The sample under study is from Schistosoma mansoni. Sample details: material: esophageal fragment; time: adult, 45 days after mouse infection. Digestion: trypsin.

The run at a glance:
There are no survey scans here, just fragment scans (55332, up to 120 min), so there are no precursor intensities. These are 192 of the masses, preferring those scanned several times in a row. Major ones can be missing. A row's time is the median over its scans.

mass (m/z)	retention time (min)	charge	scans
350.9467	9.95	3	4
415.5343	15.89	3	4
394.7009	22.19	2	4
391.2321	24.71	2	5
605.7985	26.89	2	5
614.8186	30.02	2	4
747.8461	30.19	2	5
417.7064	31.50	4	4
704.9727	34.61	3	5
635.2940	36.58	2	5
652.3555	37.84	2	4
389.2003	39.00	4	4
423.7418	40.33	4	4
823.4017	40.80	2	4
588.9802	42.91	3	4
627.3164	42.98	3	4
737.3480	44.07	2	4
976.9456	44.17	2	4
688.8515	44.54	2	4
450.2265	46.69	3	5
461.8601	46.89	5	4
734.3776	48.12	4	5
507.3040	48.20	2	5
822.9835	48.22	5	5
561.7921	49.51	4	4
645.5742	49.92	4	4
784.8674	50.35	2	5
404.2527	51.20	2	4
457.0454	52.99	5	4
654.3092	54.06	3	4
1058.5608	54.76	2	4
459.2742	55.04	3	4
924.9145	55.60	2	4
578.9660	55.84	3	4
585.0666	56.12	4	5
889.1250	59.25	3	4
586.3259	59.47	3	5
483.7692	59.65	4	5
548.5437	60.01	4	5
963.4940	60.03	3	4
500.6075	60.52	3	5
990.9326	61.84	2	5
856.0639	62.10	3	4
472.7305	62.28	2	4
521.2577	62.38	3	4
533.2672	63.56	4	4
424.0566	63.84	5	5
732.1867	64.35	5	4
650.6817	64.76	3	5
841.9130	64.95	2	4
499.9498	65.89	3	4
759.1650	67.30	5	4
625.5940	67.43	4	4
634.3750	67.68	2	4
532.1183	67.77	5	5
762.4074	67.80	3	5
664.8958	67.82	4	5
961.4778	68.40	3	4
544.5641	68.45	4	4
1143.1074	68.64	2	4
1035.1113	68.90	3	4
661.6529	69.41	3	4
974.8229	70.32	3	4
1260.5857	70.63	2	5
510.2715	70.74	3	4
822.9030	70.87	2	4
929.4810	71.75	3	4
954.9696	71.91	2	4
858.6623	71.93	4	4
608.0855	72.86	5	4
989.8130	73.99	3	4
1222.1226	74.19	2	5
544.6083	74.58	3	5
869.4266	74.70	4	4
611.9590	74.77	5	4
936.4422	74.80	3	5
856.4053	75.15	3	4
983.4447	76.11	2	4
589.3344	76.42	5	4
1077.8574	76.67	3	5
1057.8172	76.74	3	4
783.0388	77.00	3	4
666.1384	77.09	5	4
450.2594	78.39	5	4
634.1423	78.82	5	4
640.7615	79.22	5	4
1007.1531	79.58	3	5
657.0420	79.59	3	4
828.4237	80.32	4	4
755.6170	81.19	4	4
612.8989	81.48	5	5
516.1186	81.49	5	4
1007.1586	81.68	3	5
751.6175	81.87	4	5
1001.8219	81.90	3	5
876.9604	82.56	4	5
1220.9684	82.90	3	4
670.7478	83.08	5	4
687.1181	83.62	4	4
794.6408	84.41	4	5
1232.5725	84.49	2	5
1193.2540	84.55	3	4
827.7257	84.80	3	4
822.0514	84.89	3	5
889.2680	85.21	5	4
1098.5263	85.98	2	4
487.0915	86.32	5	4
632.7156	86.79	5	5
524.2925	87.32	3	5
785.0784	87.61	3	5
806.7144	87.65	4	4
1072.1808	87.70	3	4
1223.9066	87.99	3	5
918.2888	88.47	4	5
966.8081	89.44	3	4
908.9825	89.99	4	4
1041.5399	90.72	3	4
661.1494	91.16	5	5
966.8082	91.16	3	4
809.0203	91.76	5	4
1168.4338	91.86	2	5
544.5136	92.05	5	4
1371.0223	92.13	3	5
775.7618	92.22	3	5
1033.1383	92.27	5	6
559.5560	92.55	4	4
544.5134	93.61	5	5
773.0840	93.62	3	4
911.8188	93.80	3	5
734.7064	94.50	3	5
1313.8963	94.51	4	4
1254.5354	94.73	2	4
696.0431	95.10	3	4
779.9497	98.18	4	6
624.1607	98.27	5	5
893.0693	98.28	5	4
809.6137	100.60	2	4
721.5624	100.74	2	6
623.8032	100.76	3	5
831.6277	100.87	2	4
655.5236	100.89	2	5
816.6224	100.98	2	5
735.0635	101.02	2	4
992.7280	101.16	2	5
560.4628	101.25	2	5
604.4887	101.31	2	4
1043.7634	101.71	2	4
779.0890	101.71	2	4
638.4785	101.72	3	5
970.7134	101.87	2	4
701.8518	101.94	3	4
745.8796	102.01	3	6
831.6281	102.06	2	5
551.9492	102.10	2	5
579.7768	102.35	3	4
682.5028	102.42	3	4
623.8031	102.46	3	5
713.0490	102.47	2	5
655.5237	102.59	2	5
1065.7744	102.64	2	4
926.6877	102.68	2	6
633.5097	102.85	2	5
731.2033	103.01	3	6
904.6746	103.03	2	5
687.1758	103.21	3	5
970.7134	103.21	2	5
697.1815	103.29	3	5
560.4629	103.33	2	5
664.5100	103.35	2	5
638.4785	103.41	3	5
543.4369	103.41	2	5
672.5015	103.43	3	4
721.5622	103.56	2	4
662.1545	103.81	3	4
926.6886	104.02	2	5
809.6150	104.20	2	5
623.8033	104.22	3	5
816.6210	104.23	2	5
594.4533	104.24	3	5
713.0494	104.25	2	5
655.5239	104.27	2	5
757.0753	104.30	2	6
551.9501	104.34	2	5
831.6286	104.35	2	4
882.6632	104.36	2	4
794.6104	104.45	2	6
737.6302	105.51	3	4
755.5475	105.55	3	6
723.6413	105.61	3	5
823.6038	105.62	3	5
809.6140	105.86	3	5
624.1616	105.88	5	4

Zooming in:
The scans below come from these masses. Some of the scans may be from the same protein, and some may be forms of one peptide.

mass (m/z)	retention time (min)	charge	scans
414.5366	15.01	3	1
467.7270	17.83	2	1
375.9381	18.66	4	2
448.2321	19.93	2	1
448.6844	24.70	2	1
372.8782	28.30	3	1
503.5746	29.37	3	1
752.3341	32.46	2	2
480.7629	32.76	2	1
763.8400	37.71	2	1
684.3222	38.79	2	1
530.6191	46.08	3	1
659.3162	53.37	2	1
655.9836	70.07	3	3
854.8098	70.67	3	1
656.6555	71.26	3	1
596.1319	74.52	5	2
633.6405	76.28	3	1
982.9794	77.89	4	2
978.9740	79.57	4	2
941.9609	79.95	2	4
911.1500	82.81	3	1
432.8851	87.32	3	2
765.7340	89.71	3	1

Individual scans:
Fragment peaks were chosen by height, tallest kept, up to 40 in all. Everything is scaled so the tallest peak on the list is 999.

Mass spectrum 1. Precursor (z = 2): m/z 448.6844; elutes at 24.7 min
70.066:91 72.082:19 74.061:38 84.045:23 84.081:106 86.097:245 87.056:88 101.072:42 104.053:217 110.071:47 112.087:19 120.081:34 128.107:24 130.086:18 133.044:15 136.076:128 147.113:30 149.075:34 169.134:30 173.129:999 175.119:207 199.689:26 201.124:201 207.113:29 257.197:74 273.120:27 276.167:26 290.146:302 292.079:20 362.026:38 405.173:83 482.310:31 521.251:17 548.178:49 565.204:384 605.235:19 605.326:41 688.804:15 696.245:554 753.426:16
Annotated peaks:
m/z 86.10: imm. L/I
m/z 104.05: imm. M
m/z 112.09: imm. R-NH3
m/z 133.04: imm. C(cam)
m/z 173.13: a2
m/z 175.12: y1
m/z 201.12: b2
m/z 273.12: y2-NH3
m/z 290.15: y2
m/z 292.08: internal-MC[Carbamidomethyl]
m/z 405.17: y3
m/z 548.18: y4-NH3
m/z 565.20: y4
m/z 696.25: y5
First choice: SLMC[Carbamidomethyl]DDR
Confidence: high, 99%
Source protein: Venom protein (G4VTQ2)

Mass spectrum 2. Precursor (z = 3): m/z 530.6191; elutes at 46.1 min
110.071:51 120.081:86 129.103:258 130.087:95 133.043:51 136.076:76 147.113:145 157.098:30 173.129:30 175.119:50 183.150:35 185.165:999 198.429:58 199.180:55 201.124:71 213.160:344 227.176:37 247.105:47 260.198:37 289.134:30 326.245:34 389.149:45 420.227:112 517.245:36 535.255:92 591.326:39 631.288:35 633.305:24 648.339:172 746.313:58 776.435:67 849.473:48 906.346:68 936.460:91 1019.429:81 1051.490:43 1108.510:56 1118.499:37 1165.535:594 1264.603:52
Annotated peaks:
m/z 129.10: y1-H2O
m/z 130.09: y1-NH3
m/z 133.04: imm. C(cam)
m/z 147.11: y1
m/z 157.10: internal-VG
m/z 185.17: a2
m/z 199.18: internal-IL-CO
m/z 213.16: b2
m/z 227.18: internal-IL
m/z 260.20: y2
m/z 289.13: internal-C[Carbamidomethyl]K
m/z 326.25: b3
m/z 389.15: internal-LDC[Carbamidomethyl]
m/z 420.23: y3
m/z 517.25: y4-H2O
m/z 535.26: y4
m/z 648.34: y5
m/z 776.44: y6
m/z 936.46: y7
m/z 1051.49: y8
m/z 1108.51: y9
m/z 1165.54: y10
m/z 1264.60: y11
First choice: VILVGGDC[Carbamidomethyl]KLDC[Carbamidomethyl]LK
Confidence: high, 99%
Source protein: Venom protein (G4VTQ2)

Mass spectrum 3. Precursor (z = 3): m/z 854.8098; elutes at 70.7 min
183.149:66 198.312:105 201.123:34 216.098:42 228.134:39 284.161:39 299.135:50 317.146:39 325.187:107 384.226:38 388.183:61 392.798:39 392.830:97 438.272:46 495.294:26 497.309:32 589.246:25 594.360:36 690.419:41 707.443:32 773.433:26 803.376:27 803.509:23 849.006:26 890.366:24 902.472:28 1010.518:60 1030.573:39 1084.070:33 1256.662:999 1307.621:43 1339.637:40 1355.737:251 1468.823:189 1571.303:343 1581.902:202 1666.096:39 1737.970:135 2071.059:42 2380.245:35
Annotated peaks:
m/z 216.10: internal-SQ
m/z 228.13: internal-IN
m/z 299.14: b3-H2O
m/z 317.15: b3
m/z 325.19: internal-PIN
m/z 384.23: internal-NLGV
m/z 388.18: b4
m/z 438.27: internal-PINL
m/z 495.29: internal-PINLG
m/z 594.36: internal-PINLGV
m/z 773.43: y6
m/z 902.47: y7
m/z 1030.57: y8
m/z 1256.66: y10
m/z 1355.74: y11
m/z 1468.82: y12
m/z 1581.90: y13
m/z 1737.97: y15
First choice: TSQAPINLGVLIVPEKEAWVIER
Confidence: fairly high, 90%
Source protein: SPFH domain / Band 7 family protein, putative (A0A3Q0KHL1)

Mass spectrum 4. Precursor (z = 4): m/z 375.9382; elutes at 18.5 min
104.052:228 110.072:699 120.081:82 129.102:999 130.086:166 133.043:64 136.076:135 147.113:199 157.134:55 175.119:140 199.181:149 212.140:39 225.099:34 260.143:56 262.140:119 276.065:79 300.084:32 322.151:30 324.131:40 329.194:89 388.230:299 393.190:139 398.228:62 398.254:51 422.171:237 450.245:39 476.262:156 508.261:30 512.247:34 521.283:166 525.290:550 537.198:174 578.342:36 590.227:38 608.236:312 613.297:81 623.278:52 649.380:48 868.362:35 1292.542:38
Annotated peaks:
m/z 104.05: imm. M
m/z 110.07: imm. H
m/z 129.10: y1-H2O
m/z 130.09: b3^3+
m/z 133.04: imm. C(cam)
m/z 147.11: y1
m/z 225.10: internal-SH
m/z 260.14: b2
m/z 262.14: y2
m/z 276.07: internal-DC[Carbamidomethyl]
m/z 322.15: internal-PSH
m/z 393.19: internal-PSHA
m/z 422.17: y3
m/z 450.25: internal-KPSH
m/z 537.20: y4
m/z 590.23: y5-H2O
m/z 608.24: y5
First choice: MKKPSHAIADC[Carbamidomethyl]DK
Confidence: high, 99%
Source protein: Putative heat shock protein 70 (Hsp70)-interacting protein (G4VJJ1)

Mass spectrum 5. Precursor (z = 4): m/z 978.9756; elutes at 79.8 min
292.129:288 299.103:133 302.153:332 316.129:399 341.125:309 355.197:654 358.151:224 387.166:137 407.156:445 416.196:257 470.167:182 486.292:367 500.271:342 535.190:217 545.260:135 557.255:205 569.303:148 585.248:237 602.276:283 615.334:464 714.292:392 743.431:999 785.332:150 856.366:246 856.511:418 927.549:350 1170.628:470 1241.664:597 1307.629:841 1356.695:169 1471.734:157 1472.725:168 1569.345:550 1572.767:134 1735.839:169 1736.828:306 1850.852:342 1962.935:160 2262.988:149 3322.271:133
Annotated peaks:
m/z 292.13: internal-YQ
m/z 302.15: b3
m/z 316.13: internal-WE
m/z 355.20: y3-H2O
m/z 358.15: internal-GNW
m/z 387.17: internal-WEA
m/z 407.16: internal-YQD
m/z 416.20: b4
m/z 486.29: y4
m/z 500.27: internal-KEIE
m/z 585.25: b5-NH3
m/z 602.28: b5
m/z 615.33: y5
m/z 714.29: b6-NH3
m/z 743.43: y6
m/z 785.33: b7-NH3
m/z 856.37: b8-NH3
m/z 856.51: y7
m/z 927.55: y8
m/z 1170.63: y10
m/z 1241.66: y11
m/z 1356.70: y12
m/z 1471.73: y13
m/z 1472.73: y13 isotope
m/z 1572.77: y14
m/z 1735.84: y15
m/z 1736.83: y15 isotope
m/z 1850.85: y16
First choice: MIGNWEAAYQDLQTSLKLDYTDDANEAIKEIEPK
Confidence: fairly high, 90%
Source protein: Putative heat shock protein 70 (Hsp70)-interacting protein (G4VJJ1)

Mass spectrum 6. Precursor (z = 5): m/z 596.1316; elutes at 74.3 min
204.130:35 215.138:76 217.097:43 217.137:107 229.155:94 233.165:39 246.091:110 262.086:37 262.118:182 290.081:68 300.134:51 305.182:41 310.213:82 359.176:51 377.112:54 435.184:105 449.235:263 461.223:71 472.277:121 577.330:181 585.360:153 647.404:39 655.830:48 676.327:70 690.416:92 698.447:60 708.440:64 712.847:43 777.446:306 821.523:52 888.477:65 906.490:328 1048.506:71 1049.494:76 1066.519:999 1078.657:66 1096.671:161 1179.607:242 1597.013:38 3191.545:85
Annotated peaks:
m/z 472.28: y4
m/z 585.36: y5
m/z 698.45: y6
First choice: LSRVYASSRDYTSQAPINLGVLIVPEK
Confidence: low, 60%
Source protein: SPFH domain / Band 7 family protein, putative (A0A3Q0KHL1), if the peptide is right

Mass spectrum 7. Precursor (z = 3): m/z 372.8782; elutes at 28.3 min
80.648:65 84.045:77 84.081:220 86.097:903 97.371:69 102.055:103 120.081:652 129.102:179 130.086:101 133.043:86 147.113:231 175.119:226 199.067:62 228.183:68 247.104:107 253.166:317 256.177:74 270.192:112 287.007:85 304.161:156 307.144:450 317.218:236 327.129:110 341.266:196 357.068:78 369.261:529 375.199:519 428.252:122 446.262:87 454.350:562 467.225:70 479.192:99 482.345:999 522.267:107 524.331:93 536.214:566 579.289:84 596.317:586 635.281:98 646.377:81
Annotated peaks:
m/z 84.08: imm. K-NH3
m/z 86.10: imm. L/I
m/z 120.08: b2-NH3^2+
m/z 129.10: y1-H2O
m/z 130.09: y1-NH3
m/z 133.04: imm. C(cam)
m/z 147.11: y1
m/z 228.18: a2
m/z 256.18: b2
m/z 307.14: y2
m/z 341.27: a3
m/z 369.26: b3
m/z 454.35: a4
m/z 479.19: y4
m/z 482.35: b4
m/z 536.21: y5
m/z 635.28: y6
First choice: RVILVGGDC[Carbamidomethyl]K
Confidence: high, 99%
Source protein: Venom protein (G4VTQ2)

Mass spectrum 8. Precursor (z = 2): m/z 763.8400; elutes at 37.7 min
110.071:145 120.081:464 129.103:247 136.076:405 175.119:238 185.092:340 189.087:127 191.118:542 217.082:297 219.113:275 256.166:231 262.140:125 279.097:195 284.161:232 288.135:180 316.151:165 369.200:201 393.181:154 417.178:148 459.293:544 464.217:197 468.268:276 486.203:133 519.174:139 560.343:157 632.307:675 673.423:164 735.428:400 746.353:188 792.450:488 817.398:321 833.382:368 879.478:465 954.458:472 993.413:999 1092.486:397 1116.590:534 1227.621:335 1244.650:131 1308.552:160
Annotated peaks:
m/z 120.08: imm. F
m/z 129.10: y1-H2O
m/z 191.12: a2
m/z 219.11: b2
m/z 262.14: y2
m/z 288.14: b3-H2O
m/z 316.15: internal-SEV
m/z 393.18: y3
m/z 417.18: b4-H2O
m/z 464.22: y4
m/z 486.20: internal-PAAMD
m/z 632.31: y6
m/z 746.35: y7
m/z 833.38: y8
m/z 993.41: y9
m/z 1092.49: y10
m/z 1308.55: y12
First choice: AFSEVC[Carbamidomethyl]SNPAAMDK
Confidence: fairly high, 90%
Source protein: Putative heat shock protein 70 (Hsp70)-interacting protein (G4VJJ1)

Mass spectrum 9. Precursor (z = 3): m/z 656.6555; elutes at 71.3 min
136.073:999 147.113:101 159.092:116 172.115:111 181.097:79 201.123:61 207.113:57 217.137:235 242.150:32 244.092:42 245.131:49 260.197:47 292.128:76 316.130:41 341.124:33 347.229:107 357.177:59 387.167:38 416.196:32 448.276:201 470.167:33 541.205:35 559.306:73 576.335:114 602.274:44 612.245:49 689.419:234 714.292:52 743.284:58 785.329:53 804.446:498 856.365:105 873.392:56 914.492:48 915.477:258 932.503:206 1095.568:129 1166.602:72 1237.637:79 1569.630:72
Annotated peaks:
m/z 136.07: imm. Y
m/z 147.11: y1
m/z 159.09: imm. W
m/z 201.12: internal-SL
m/z 217.14: a2
m/z 242.15: internal-LQ
m/z 244.09: internal-QD
m/z 245.13: b2
m/z 260.20: y2
m/z 292.13: internal-YQ
m/z 316.13: internal-WE
m/z 347.23: y3
m/z 357.18: internal-QDL
m/z 387.17: internal-WEA
m/z 416.20: b4
m/z 448.28: y4
m/z 559.31: y5-NH3
m/z 576.34: y5
m/z 602.27: b5
m/z 689.42: y6
m/z 714.29: b6-NH3
m/z 785.33: b7-NH3
m/z 804.45: y7
m/z 856.37: b8-NH3
m/z 873.39: b8
m/z 914.49: y8-H2O
m/z 915.48: y8-NH3
m/z 932.50: y8
m/z 1095.57: y9
m/z 1166.60: y10
m/z 1237.64: y11
First choice: MIGNWEAAYQDLQTSLK
Confidence: high, 99%
Source protein: Putative heat shock protein 70 (Hsp70)-interacting protein (G4VJJ1)

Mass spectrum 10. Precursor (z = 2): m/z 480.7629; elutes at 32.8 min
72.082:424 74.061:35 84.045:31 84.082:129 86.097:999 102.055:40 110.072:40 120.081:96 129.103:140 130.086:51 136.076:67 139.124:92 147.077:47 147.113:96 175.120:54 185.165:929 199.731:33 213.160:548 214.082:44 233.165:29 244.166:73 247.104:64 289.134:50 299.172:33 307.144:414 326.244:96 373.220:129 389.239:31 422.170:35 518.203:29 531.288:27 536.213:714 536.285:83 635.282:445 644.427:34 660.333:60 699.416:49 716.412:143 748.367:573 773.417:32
Against scan 7, the neutral mass is about 156.10 Da lighter. Shared peaks include that scan's y1, y2, y5 and y6. Moved by the same mass: scan 7's b3 to 213.16 (b2 here), b4 to 326.24 (b3 here).
Annotated peaks:
m/z 72.08: imm. V
m/z 84.08: imm. K-NH3
m/z 86.10: imm. L/I
m/z 129.10: y1-H2O
m/z 130.09: y1-NH3
m/z 147.11: y1
m/z 185.17: a2
m/z 213.16: b2
m/z 289.13: y2-H2O
m/z 307.14: y2
m/z 326.24: b3
m/z 422.17: y3
m/z 518.20: y5-H2O
m/z 536.21: y5
m/z 635.28: y6
m/z 748.37: y7
First choice: VILVGGDC[Carbamidomethyl]K
Confidence: high, 99%
Source protein: Venom protein (G4VTQ2)

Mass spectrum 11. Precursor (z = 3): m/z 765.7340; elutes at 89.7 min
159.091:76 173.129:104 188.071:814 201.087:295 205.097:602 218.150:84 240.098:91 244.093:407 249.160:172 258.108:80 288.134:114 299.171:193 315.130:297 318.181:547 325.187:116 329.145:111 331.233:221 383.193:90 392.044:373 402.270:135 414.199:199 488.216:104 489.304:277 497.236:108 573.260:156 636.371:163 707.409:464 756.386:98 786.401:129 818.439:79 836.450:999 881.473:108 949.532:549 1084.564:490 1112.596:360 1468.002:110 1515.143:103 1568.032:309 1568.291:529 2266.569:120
Annotated peaks:
m/z 201.09: internal-AE
m/z 218.15: y2
m/z 240.10: internal-EQ-H2O
m/z 244.09: b3
m/z 258.11: internal-EQ
m/z 299.17: internal-AVQ
m/z 315.13: b4
m/z 329.15: internal-AEQ
m/z 331.23: y3
m/z 402.27: y4
m/z 414.20: b5
m/z 489.30: y5
m/z 636.37: y6
m/z 707.41: y7
m/z 756.39: b8
m/z 818.44: y8-H2O
m/z 836.45: y8
m/z 949.53: y9
m/z 1112.60: y10
First choice: GADAVQLTVAEQYIEAFSALAK
Confidence: high, 99%
Source protein: SPFH domain / Band 7 family protein, putative (A0A3Q0KHL1)

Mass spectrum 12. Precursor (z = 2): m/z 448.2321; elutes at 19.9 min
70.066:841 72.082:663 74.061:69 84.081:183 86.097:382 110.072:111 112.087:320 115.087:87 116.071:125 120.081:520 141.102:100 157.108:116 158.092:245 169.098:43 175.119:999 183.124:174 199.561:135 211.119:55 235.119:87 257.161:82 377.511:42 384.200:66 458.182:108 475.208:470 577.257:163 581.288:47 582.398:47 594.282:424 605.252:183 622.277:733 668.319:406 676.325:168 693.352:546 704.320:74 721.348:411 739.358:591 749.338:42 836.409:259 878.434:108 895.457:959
Annotated peaks:
m/z 72.08: imm. V
m/z 112.09: imm. R-NH3
m/z 120.08: imm. F
m/z 157.11: y1-H2O
m/z 158.09: y1-NH3
m/z 175.12: y1
m/z 211.12: b2-NH3
m/z 257.16: y2-NH3
m/z 458.18: b4-NH3
m/z 475.21: b4
m/z 581.29: y4
m/z 594.28: a5
m/z 605.25: b5-NH3
m/z 622.28: b5
m/z 668.32: y5
m/z 693.35: a6
m/z 704.32: b6-NH3
m/z 721.35: b6
m/z 739.36: y6
m/z 895.46: prec
First choice: RASC[Carbamidomethyl]FVR
Confidence: high, 99%
Source protein: Putative heat shock protein 70 (Hsp70)-interacting protein (G4VJJ1)

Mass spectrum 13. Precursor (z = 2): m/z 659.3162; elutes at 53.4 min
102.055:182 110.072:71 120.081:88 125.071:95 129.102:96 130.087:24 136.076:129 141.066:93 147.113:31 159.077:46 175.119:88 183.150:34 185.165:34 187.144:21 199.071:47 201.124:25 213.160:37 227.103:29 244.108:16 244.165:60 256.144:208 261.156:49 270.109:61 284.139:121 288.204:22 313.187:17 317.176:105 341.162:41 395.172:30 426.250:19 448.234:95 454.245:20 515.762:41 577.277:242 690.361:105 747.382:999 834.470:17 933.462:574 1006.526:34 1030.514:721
Annotated peaks:
m/z 102.06: imm. E
m/z 141.07: b2-H2O
m/z 159.08: b2
m/z 175.12: y1
m/z 227.10: internal-EP
m/z 244.11: internal-WG
m/z 256.14: internal-PW-CO
m/z 270.11: b3-H2O
m/z 284.14: internal-PW
m/z 288.20: y2
m/z 341.16: internal-PWG
m/z 448.23: y3
m/z 454.25: internal-PWGI
m/z 515.76: y8^2+
m/z 577.28: y4
m/z 690.36: y5
m/z 747.38: y6
m/z 933.46: y7
m/z 1030.51: y8
First choice: ASEPWGIEC[Carbamidomethyl]LR
Confidence: high, 99%
Source protein: SPFH domain / Band 7 family protein, putative (A0A3Q0KHL1)

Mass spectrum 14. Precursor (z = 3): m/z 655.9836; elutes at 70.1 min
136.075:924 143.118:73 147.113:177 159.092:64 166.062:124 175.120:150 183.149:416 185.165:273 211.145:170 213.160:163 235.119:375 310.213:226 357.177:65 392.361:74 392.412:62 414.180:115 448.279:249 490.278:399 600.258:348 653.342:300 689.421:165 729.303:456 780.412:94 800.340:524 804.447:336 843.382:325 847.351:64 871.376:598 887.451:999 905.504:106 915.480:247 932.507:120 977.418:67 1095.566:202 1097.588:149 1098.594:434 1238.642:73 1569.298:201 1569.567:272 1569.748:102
Annotated peaks:
m/z 136.08: imm. Y
m/z 147.11: y1
m/z 159.09: imm. W
m/z 357.18: internal-QDL
m/z 414.18: b4-H2O
m/z 448.28: y4
m/z 600.26: b5-H2O
m/z 689.42: y6
m/z 729.30: b6
m/z 800.34: b7
m/z 804.45: y7
m/z 843.38: a8
m/z 871.38: b8
m/z 915.48: y8-NH3
m/z 932.51: y8
m/z 1095.57: y9
First choice: M[Oxidation]IGNWE[Dehydrated]AAYQDLQTSLK
Confidence: low, 45%
Source protein: Putative heat shock protein 70 (Hsp70)-interacting protein (G4VJJ1), if the peptide is right

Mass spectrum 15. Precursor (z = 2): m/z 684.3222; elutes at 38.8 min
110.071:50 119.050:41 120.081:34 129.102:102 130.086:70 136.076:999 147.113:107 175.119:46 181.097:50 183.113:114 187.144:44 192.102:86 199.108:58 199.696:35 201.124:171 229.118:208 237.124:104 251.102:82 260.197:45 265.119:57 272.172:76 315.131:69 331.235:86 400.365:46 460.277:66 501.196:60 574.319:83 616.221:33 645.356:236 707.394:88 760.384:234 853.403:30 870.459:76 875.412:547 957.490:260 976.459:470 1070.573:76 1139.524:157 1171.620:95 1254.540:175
Annotated peaks:
m/z 129.10: y1-H2O
m/z 130.09: y1-NH3
m/z 136.08: imm. Y
m/z 147.11: y1
m/z 201.12: a2
m/z 229.12: b2
m/z 237.12: internal-YT-CO
m/z 260.20: y2
m/z 265.12: internal-YT
m/z 315.13: internal-ANE
m/z 331.24: y3
m/z 460.28: y4
m/z 574.32: y5
m/z 645.36: y6
m/z 760.38: y7
m/z 875.41: y8
m/z 976.46: y9
m/z 1139.52: y10
m/z 1254.54: y11
First choice: LDYTDDANEAIK
Confidence: high, 99%
Source protein: Putative heat shock protein 70 (Hsp70)-interacting protein (G4VJJ1)

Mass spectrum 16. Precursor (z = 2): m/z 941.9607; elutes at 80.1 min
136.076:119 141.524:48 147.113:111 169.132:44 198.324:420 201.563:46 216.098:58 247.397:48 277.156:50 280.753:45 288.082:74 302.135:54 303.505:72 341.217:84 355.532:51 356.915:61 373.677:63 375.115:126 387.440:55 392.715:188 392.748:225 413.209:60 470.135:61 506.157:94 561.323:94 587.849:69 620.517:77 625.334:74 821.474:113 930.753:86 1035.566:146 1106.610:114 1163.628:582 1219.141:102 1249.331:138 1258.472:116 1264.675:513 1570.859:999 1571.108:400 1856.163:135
Annotated peaks:
m/z 147.11: y1
m/z 288.08: internal-DGD
m/z 302.14: internal-TEA
m/z 375.12: internal-SDGD
m/z 506.16: b5
m/z 561.32: y5
m/z 821.47: y7
m/z 1035.57: y9
m/z 1106.61: y10
m/z 1163.63: y11
m/z 1264.68: y12
First choice: MSDGDLTGAVDLFTEAIK
Confidence: fairly high, 90%
Source protein: Putative heat shock protein 70 (Hsp70)-interacting protein (G4VJJ1)

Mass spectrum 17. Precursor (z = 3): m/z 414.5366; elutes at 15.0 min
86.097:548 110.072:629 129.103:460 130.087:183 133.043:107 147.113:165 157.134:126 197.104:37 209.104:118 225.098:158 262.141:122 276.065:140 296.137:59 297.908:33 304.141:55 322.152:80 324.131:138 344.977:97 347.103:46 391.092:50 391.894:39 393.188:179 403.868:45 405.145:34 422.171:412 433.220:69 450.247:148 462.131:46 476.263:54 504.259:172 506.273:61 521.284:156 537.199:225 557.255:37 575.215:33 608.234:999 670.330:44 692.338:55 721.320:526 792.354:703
Compared with scan 4, this peptide measures about 259.14 Da lighter. Shared peaks include scan 4's y1, y2, y3, y4 and y5.
Annotated peaks:
m/z 86.10: imm. L/I
m/z 110.07: imm. H
m/z 129.10: y1-H2O
m/z 130.09: y1-NH3
m/z 133.04: imm. C(cam)
m/z 147.11: y1
m/z 197.10: internal-SH-CO
m/z 209.10: internal-HA
m/z 225.10: internal-SH
m/z 262.14: y2
m/z 276.07: internal-DC[Carbamidomethyl]
m/z 296.14: internal-SHA
m/z 304.14: internal-PSH-H2O
m/z 322.15: internal-PSH
m/z 347.10: internal-ADC[Carbamidomethyl]
m/z 391.09: internal-DC[Carbamidomethyl]D
m/z 393.19: internal-PSHA
m/z 405.15: y3-NH3
m/z 422.17: y3
m/z 433.22: b4-NH3
m/z 450.25: b4
m/z 462.13: internal-ADC[Carbamidomethyl]D
m/z 504.26: b5-NH3
m/z 506.27: internal-PSHAI
m/z 521.28: b5
m/z 537.20: y4
m/z 557.26: y10^2+
m/z 608.23: y5
m/z 721.32: y6
m/z 792.35: y7
First choice: KPSHAIADC[Carbamidomethyl]DK
Confidence: high, 99%
Source protein: Putative heat shock protein 70 (Hsp70)-interacting protein (G4VJJ1)

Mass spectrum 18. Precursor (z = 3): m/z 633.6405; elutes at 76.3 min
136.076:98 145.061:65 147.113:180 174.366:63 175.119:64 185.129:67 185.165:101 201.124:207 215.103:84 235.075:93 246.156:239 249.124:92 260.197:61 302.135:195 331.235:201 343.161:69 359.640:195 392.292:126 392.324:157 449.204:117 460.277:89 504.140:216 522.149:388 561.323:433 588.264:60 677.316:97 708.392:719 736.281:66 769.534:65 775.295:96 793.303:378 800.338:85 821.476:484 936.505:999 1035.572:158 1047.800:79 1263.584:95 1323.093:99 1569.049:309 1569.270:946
Compared with scan 16, the neutral mass is about 15.99 Da heavier. Recurring here: that scan's y1, y5, y7 and y9. Shifted by that mass: that scan's b5 to 522.15.
Annotated peaks:
m/z 147.11: y1
m/z 185.13: internal-AI
m/z 215.10: internal-VD
m/z 235.08: b2
m/z 249.12: internal-FT
m/z 260.20: y2
m/z 302.14: internal-TEA
m/z 331.24: y3
m/z 343.16: internal-GAVD
m/z 449.20: internal-FTEA
m/z 460.28: y4
m/z 504.14: b5-H2O
m/z 522.15: b5
m/z 561.32: y5
m/z 708.39: y6
m/z 736.28: b7
m/z 775.30: b8-H2O
m/z 793.30: b8
m/z 800.34: b9-CH4SO
m/z 821.48: y7
m/z 936.51: y8
m/z 1035.57: y9
First choice: M[Oxidation]SDGDLTGAVDLFTEAIK
Confidence: high, 99%
Source protein: Putative heat shock protein 70 (Hsp70)-interacting protein (G4VJJ1)

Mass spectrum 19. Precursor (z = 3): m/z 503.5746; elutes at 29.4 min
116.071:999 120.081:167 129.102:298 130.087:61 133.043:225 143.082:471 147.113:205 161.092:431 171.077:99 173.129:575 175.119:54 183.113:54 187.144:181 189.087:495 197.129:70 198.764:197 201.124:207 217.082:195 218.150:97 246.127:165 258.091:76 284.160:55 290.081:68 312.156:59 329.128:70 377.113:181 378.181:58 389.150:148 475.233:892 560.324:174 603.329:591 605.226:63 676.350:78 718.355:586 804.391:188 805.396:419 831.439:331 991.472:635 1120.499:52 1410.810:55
Annotated peaks:
m/z 129.10: y1-H2O
m/z 130.09: y1-NH3
m/z 133.04: imm. C(cam)
m/z 147.11: y1
m/z 161.09: a2
m/z 171.08: b2-H2O
m/z 189.09: b2
m/z 201.12: y2-NH3
m/z 217.08: internal-SE
m/z 218.15: y2
m/z 258.09: internal-PC[Carbamidomethyl]
m/z 284.16: b3-H2O
m/z 290.08: internal-EC[Carbamidomethyl]
m/z 329.13: internal-PC[Carbamidomethyl]A
m/z 377.11: internal-SEC[Carbamidomethyl]
m/z 378.18: y3
m/z 389.15: internal-C[Carbamidomethyl]LD
m/z 475.23: y4
m/z 603.33: y5
m/z 718.36: y6
m/z 831.44: y7
m/z 991.47: y8
First choice: STLSEC[Carbamidomethyl]LDKPC[Carbamidomethyl]AK
Confidence: high, 99%
Source protein: Venom protein (G4VTQ2)

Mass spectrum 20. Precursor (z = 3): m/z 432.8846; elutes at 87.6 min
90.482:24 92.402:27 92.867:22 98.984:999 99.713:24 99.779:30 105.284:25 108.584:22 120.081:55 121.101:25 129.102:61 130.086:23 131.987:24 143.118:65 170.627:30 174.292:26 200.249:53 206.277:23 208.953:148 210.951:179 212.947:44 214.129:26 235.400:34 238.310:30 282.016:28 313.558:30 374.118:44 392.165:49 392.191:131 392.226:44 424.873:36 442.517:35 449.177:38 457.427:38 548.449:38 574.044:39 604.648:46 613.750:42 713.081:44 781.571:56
Annotated peaks:
m/z 120.08: imm. F
m/z 214.13: y2-H2O
m/z 392.17: y3
First choice: KSDLFLSNC[Carbamidomethyl]GR
Confidence: very low, 30%
Source protein: Putative guanine-nucleotide-exchange-factor (A0A3Q0KP30), if the peptide is right

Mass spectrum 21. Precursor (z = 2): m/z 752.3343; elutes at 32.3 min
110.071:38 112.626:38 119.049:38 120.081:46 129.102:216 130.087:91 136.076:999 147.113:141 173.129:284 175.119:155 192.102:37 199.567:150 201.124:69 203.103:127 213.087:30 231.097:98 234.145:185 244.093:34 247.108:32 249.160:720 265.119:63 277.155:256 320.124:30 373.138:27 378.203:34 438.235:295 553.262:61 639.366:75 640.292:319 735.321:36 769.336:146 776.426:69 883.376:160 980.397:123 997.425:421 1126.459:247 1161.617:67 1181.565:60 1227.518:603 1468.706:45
Annotated peaks:
m/z 120.08: imm. F
m/z 129.10: y1-H2O
m/z 130.09: y1-NH3
m/z 136.08: imm. Y
m/z 147.11: y1
m/z 203.10: internal-TE-CO
m/z 213.09: internal-TE-H2O
m/z 231.10: internal-TE
m/z 234.15: y2
m/z 244.09: internal-EN
m/z 247.11: internal-YT-H2O
m/z 249.16: a2
m/z 265.12: internal-YT
m/z 277.16: b2
m/z 320.12: internal-N[Deamidated]GF
m/z 378.20: b3
m/z 438.24: y4
m/z 553.26: y5
m/z 640.29: y6
m/z 769.34: y7
m/z 883.38: y8
m/z 980.40: y9-NH3
m/z 997.43: y9
m/z 1126.46: y10
m/z 1227.52: y11
First choice: LYTENNESN[Deamidated]GFSK
Confidence: high, 99%
Source protein: SPFH domain / Band 7 family protein, putative (A0A3Q0KHL1)

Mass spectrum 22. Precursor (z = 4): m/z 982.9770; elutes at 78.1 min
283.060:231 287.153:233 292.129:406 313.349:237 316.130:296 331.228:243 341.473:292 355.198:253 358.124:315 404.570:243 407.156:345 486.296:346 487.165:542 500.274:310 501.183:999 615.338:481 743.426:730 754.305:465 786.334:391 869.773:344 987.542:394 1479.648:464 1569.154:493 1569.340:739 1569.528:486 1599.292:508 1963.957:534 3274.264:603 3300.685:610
Against scan 5, the neutral mass is about 16.01 Da heavier. Shared peaks include that scan's y4, y5 and y6.
Annotated peaks:
m/z 355.20: y3-H2O
m/z 486.30: y4
m/z 615.34: y5
m/z 743.43: y6
m/z 1963.96: y17
First choice: M[Oxidation]IGNWEAAYQDLQTSLKLDYTDDANEAIKEIEPK
Confidence: low, 60%
Source protein: Putative heat shock protein 70 (Hsp70)-interacting protein (G4VJJ1), if the peptide is right

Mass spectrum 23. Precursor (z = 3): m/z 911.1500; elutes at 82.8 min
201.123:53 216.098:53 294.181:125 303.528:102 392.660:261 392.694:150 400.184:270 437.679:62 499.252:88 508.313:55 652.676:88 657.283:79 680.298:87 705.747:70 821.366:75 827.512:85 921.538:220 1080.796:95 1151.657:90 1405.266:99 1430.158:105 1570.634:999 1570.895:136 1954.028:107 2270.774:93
Annotated peaks:
m/z 294.18: y2
m/z 400.18: b4-H2O
m/z 499.25: b5-H2O
m/z 508.31: y4
m/z 921.54: y8
m/z 1151.66: y10
First choice: TTNTVLLPSHSGDVASMVTQALTIFK
Confidence: low, 60%
Source protein: SPFH domain / Band 7 family protein, putative (A0A3Q0KHL1), if the peptide is right

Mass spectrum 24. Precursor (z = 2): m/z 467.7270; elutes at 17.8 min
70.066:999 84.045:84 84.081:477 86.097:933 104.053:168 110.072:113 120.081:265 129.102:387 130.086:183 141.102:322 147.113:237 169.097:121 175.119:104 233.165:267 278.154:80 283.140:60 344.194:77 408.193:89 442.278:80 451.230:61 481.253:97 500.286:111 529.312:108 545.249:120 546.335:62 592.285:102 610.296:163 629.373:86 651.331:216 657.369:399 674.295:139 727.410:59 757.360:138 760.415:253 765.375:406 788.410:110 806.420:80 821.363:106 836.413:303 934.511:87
Annotated peaks:
m/z 84.05: imm. E-H2O
m/z 84.08: imm. K-NH3
m/z 86.10: imm. L/I
m/z 104.05: imm. M
m/z 110.07: imm. H
m/z 120.08: imm. F
m/z 129.10: y1-H2O
m/z 130.09: y1-NH3
m/z 147.11: y1
m/z 233.17: a2
m/z 344.19: y3-CH4SO
m/z 408.19: y3
m/z 481.25: y4-CH4SO
m/z 545.25: y4
m/z 610.30: y5-CH4SO
m/z 674.30: y5
m/z 757.36: y6-CH4SO
m/z 821.36: y6
First choice: IFEHNM[Oxidation]K
Confidence: high, 99%
Source protein: Putative heat shock protein 70 (Hsp70)-interacting protein (G4VJJ1)

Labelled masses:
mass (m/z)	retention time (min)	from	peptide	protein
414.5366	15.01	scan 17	KPSHAIADC[Carbamidomethyl]DK	Putative heat shock protein 70 (Hsp70)-interacting protein (G4VJJ1)
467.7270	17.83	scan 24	IFEHNM[Oxidation]K	Putative heat shock protein 70 (Hsp70)-interacting protein (G4VJJ1)
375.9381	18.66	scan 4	MKKPSHAIADC[Carbamidomethyl]DK	Putative heat shock protein 70 (Hsp70)-interacting protein (G4VJJ1)
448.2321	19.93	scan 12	RASC[Carbamidomethyl]FVR	Putative heat shock protein 70 (Hsp70)-interacting protein (G4VJJ1)
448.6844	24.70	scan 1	SLMC[Carbamidomethyl]DDR	Venom protein (G4VTQ2)
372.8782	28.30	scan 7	RVILVGGDC[Carbamidomethyl]K	Venom protein (G4VTQ2)
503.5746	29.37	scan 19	STLSEC[Carbamidomethyl]LDKPC[Carbamidomethyl]AK	Venom protein (G4VTQ2)
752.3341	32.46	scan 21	LYTENNESN[Deamidated]GFSK	SPFH domain / Band 7 family protein, putative (A0A3Q0KHL1)
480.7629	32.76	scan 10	VILVGGDC[Carbamidomethyl]K	Venom protein (G4VTQ2)
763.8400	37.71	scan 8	AFSEVC[Carbamidomethyl]SNPAAMDK	Putative heat shock protein 70 (Hsp70)-interacting protein (G4VJJ1)
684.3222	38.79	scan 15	LDYTDDANEAIK	Putative heat shock protein 70 (Hsp70)-interacting protein (G4VJJ1)
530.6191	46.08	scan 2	VILVGGDC[Carbamidomethyl]KLDC[Carbamidomethyl]LK	Venom protein (G4VTQ2)
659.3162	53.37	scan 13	ASEPWGIEC[Carbamidomethyl]LR	SPFH domain / Band 7 family protein, putative (A0A3Q0KHL1)
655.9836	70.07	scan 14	M[Oxidation]IGNWE[Dehydrated]AAYQDLQTSLK (only a guess)	Putative heat shock protein 70 (Hsp70)-interacting protein (G4VJJ1), if the peptide is right
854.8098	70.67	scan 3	TSQAPINLGVLIVPEKEAWVIER	SPFH domain / Band 7 family protein, putative (A0A3Q0KHL1)
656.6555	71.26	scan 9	MIGNWEAAYQDLQTSLK	Putative heat shock protein 70 (Hsp70)-interacting protein (G4VJJ1)
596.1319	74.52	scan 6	LSRVYASSRDYTSQAPINLGVLIVPEK (uncertain)	SPFH domain / Band 7 family protein, putative (A0A3Q0KHL1), if the peptide is right
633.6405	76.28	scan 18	M[Oxidation]SDGDLTGAVDLFTEAIK	Putative heat shock protein 70 (Hsp70)-interacting protein (G4VJJ1)
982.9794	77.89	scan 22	M[Oxidation]IGNWEAAYQDLQTSLKLDYTDDANEAIKEIEPK (uncertain)	Putative heat shock protein 70 (Hsp70)-interacting protein (G4VJJ1), if the peptide is right
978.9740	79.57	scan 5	MIGNWEAAYQDLQTSLKLDYTDDANEAIKEIEPK	Putative heat shock protein 70 (Hsp70)-interacting protein (G4VJJ1)
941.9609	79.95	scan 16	MSDGDLTGAVDLFTEAIK	Putative heat shock protein 70 (Hsp70)-interacting protein (G4VJJ1)
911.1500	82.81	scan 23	TTNTVLLPSHSGDVASMVTQALTIFK (uncertain)	SPFH domain / Band 7 family protein, putative (A0A3Q0KHL1), if the peptide is right
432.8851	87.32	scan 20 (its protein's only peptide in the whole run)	KSDLFLSNC[Carbamidomethyl]GR (only a guess)	Putative guanine-nucleotide-exchange-factor (A0A3Q0KP30), if the peptide is right (rests on one peptide)
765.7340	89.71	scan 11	GADAVQLTVAEQYIEAFSALAK	SPFH domain / Band 7 family protein, putative (A0A3Q0KHL1)

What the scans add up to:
- Scans 1, 2, 7, 10 and 19: 5 peptides of Venom protein (G4VTQ2). These scans cover residues 21-35, 37-43 and 60-72 of its 82 residues.
- Scans 3, 11, 13 and 21: 4 peptides of SPFH domain / Band 7 family protein, putative (A0A3Q0KHL1). These scans cover residues 24-46, 159-169, 265-286 and 378-390 of its 392 residues. Scans 6 and 23 may belong here too.
- Scans 4, 5, 8, 9, 12, 15, 16, 17, 18 and 24: 9 peptides of Putative heat shock protein 70 (Hsp70)-interacting protein (G4VJJ1). These scans cover residues 112-129, 141-160, 181-214, 218-224 and 296-309 of its 356 residues. Scans 14 and 22 may belong here too.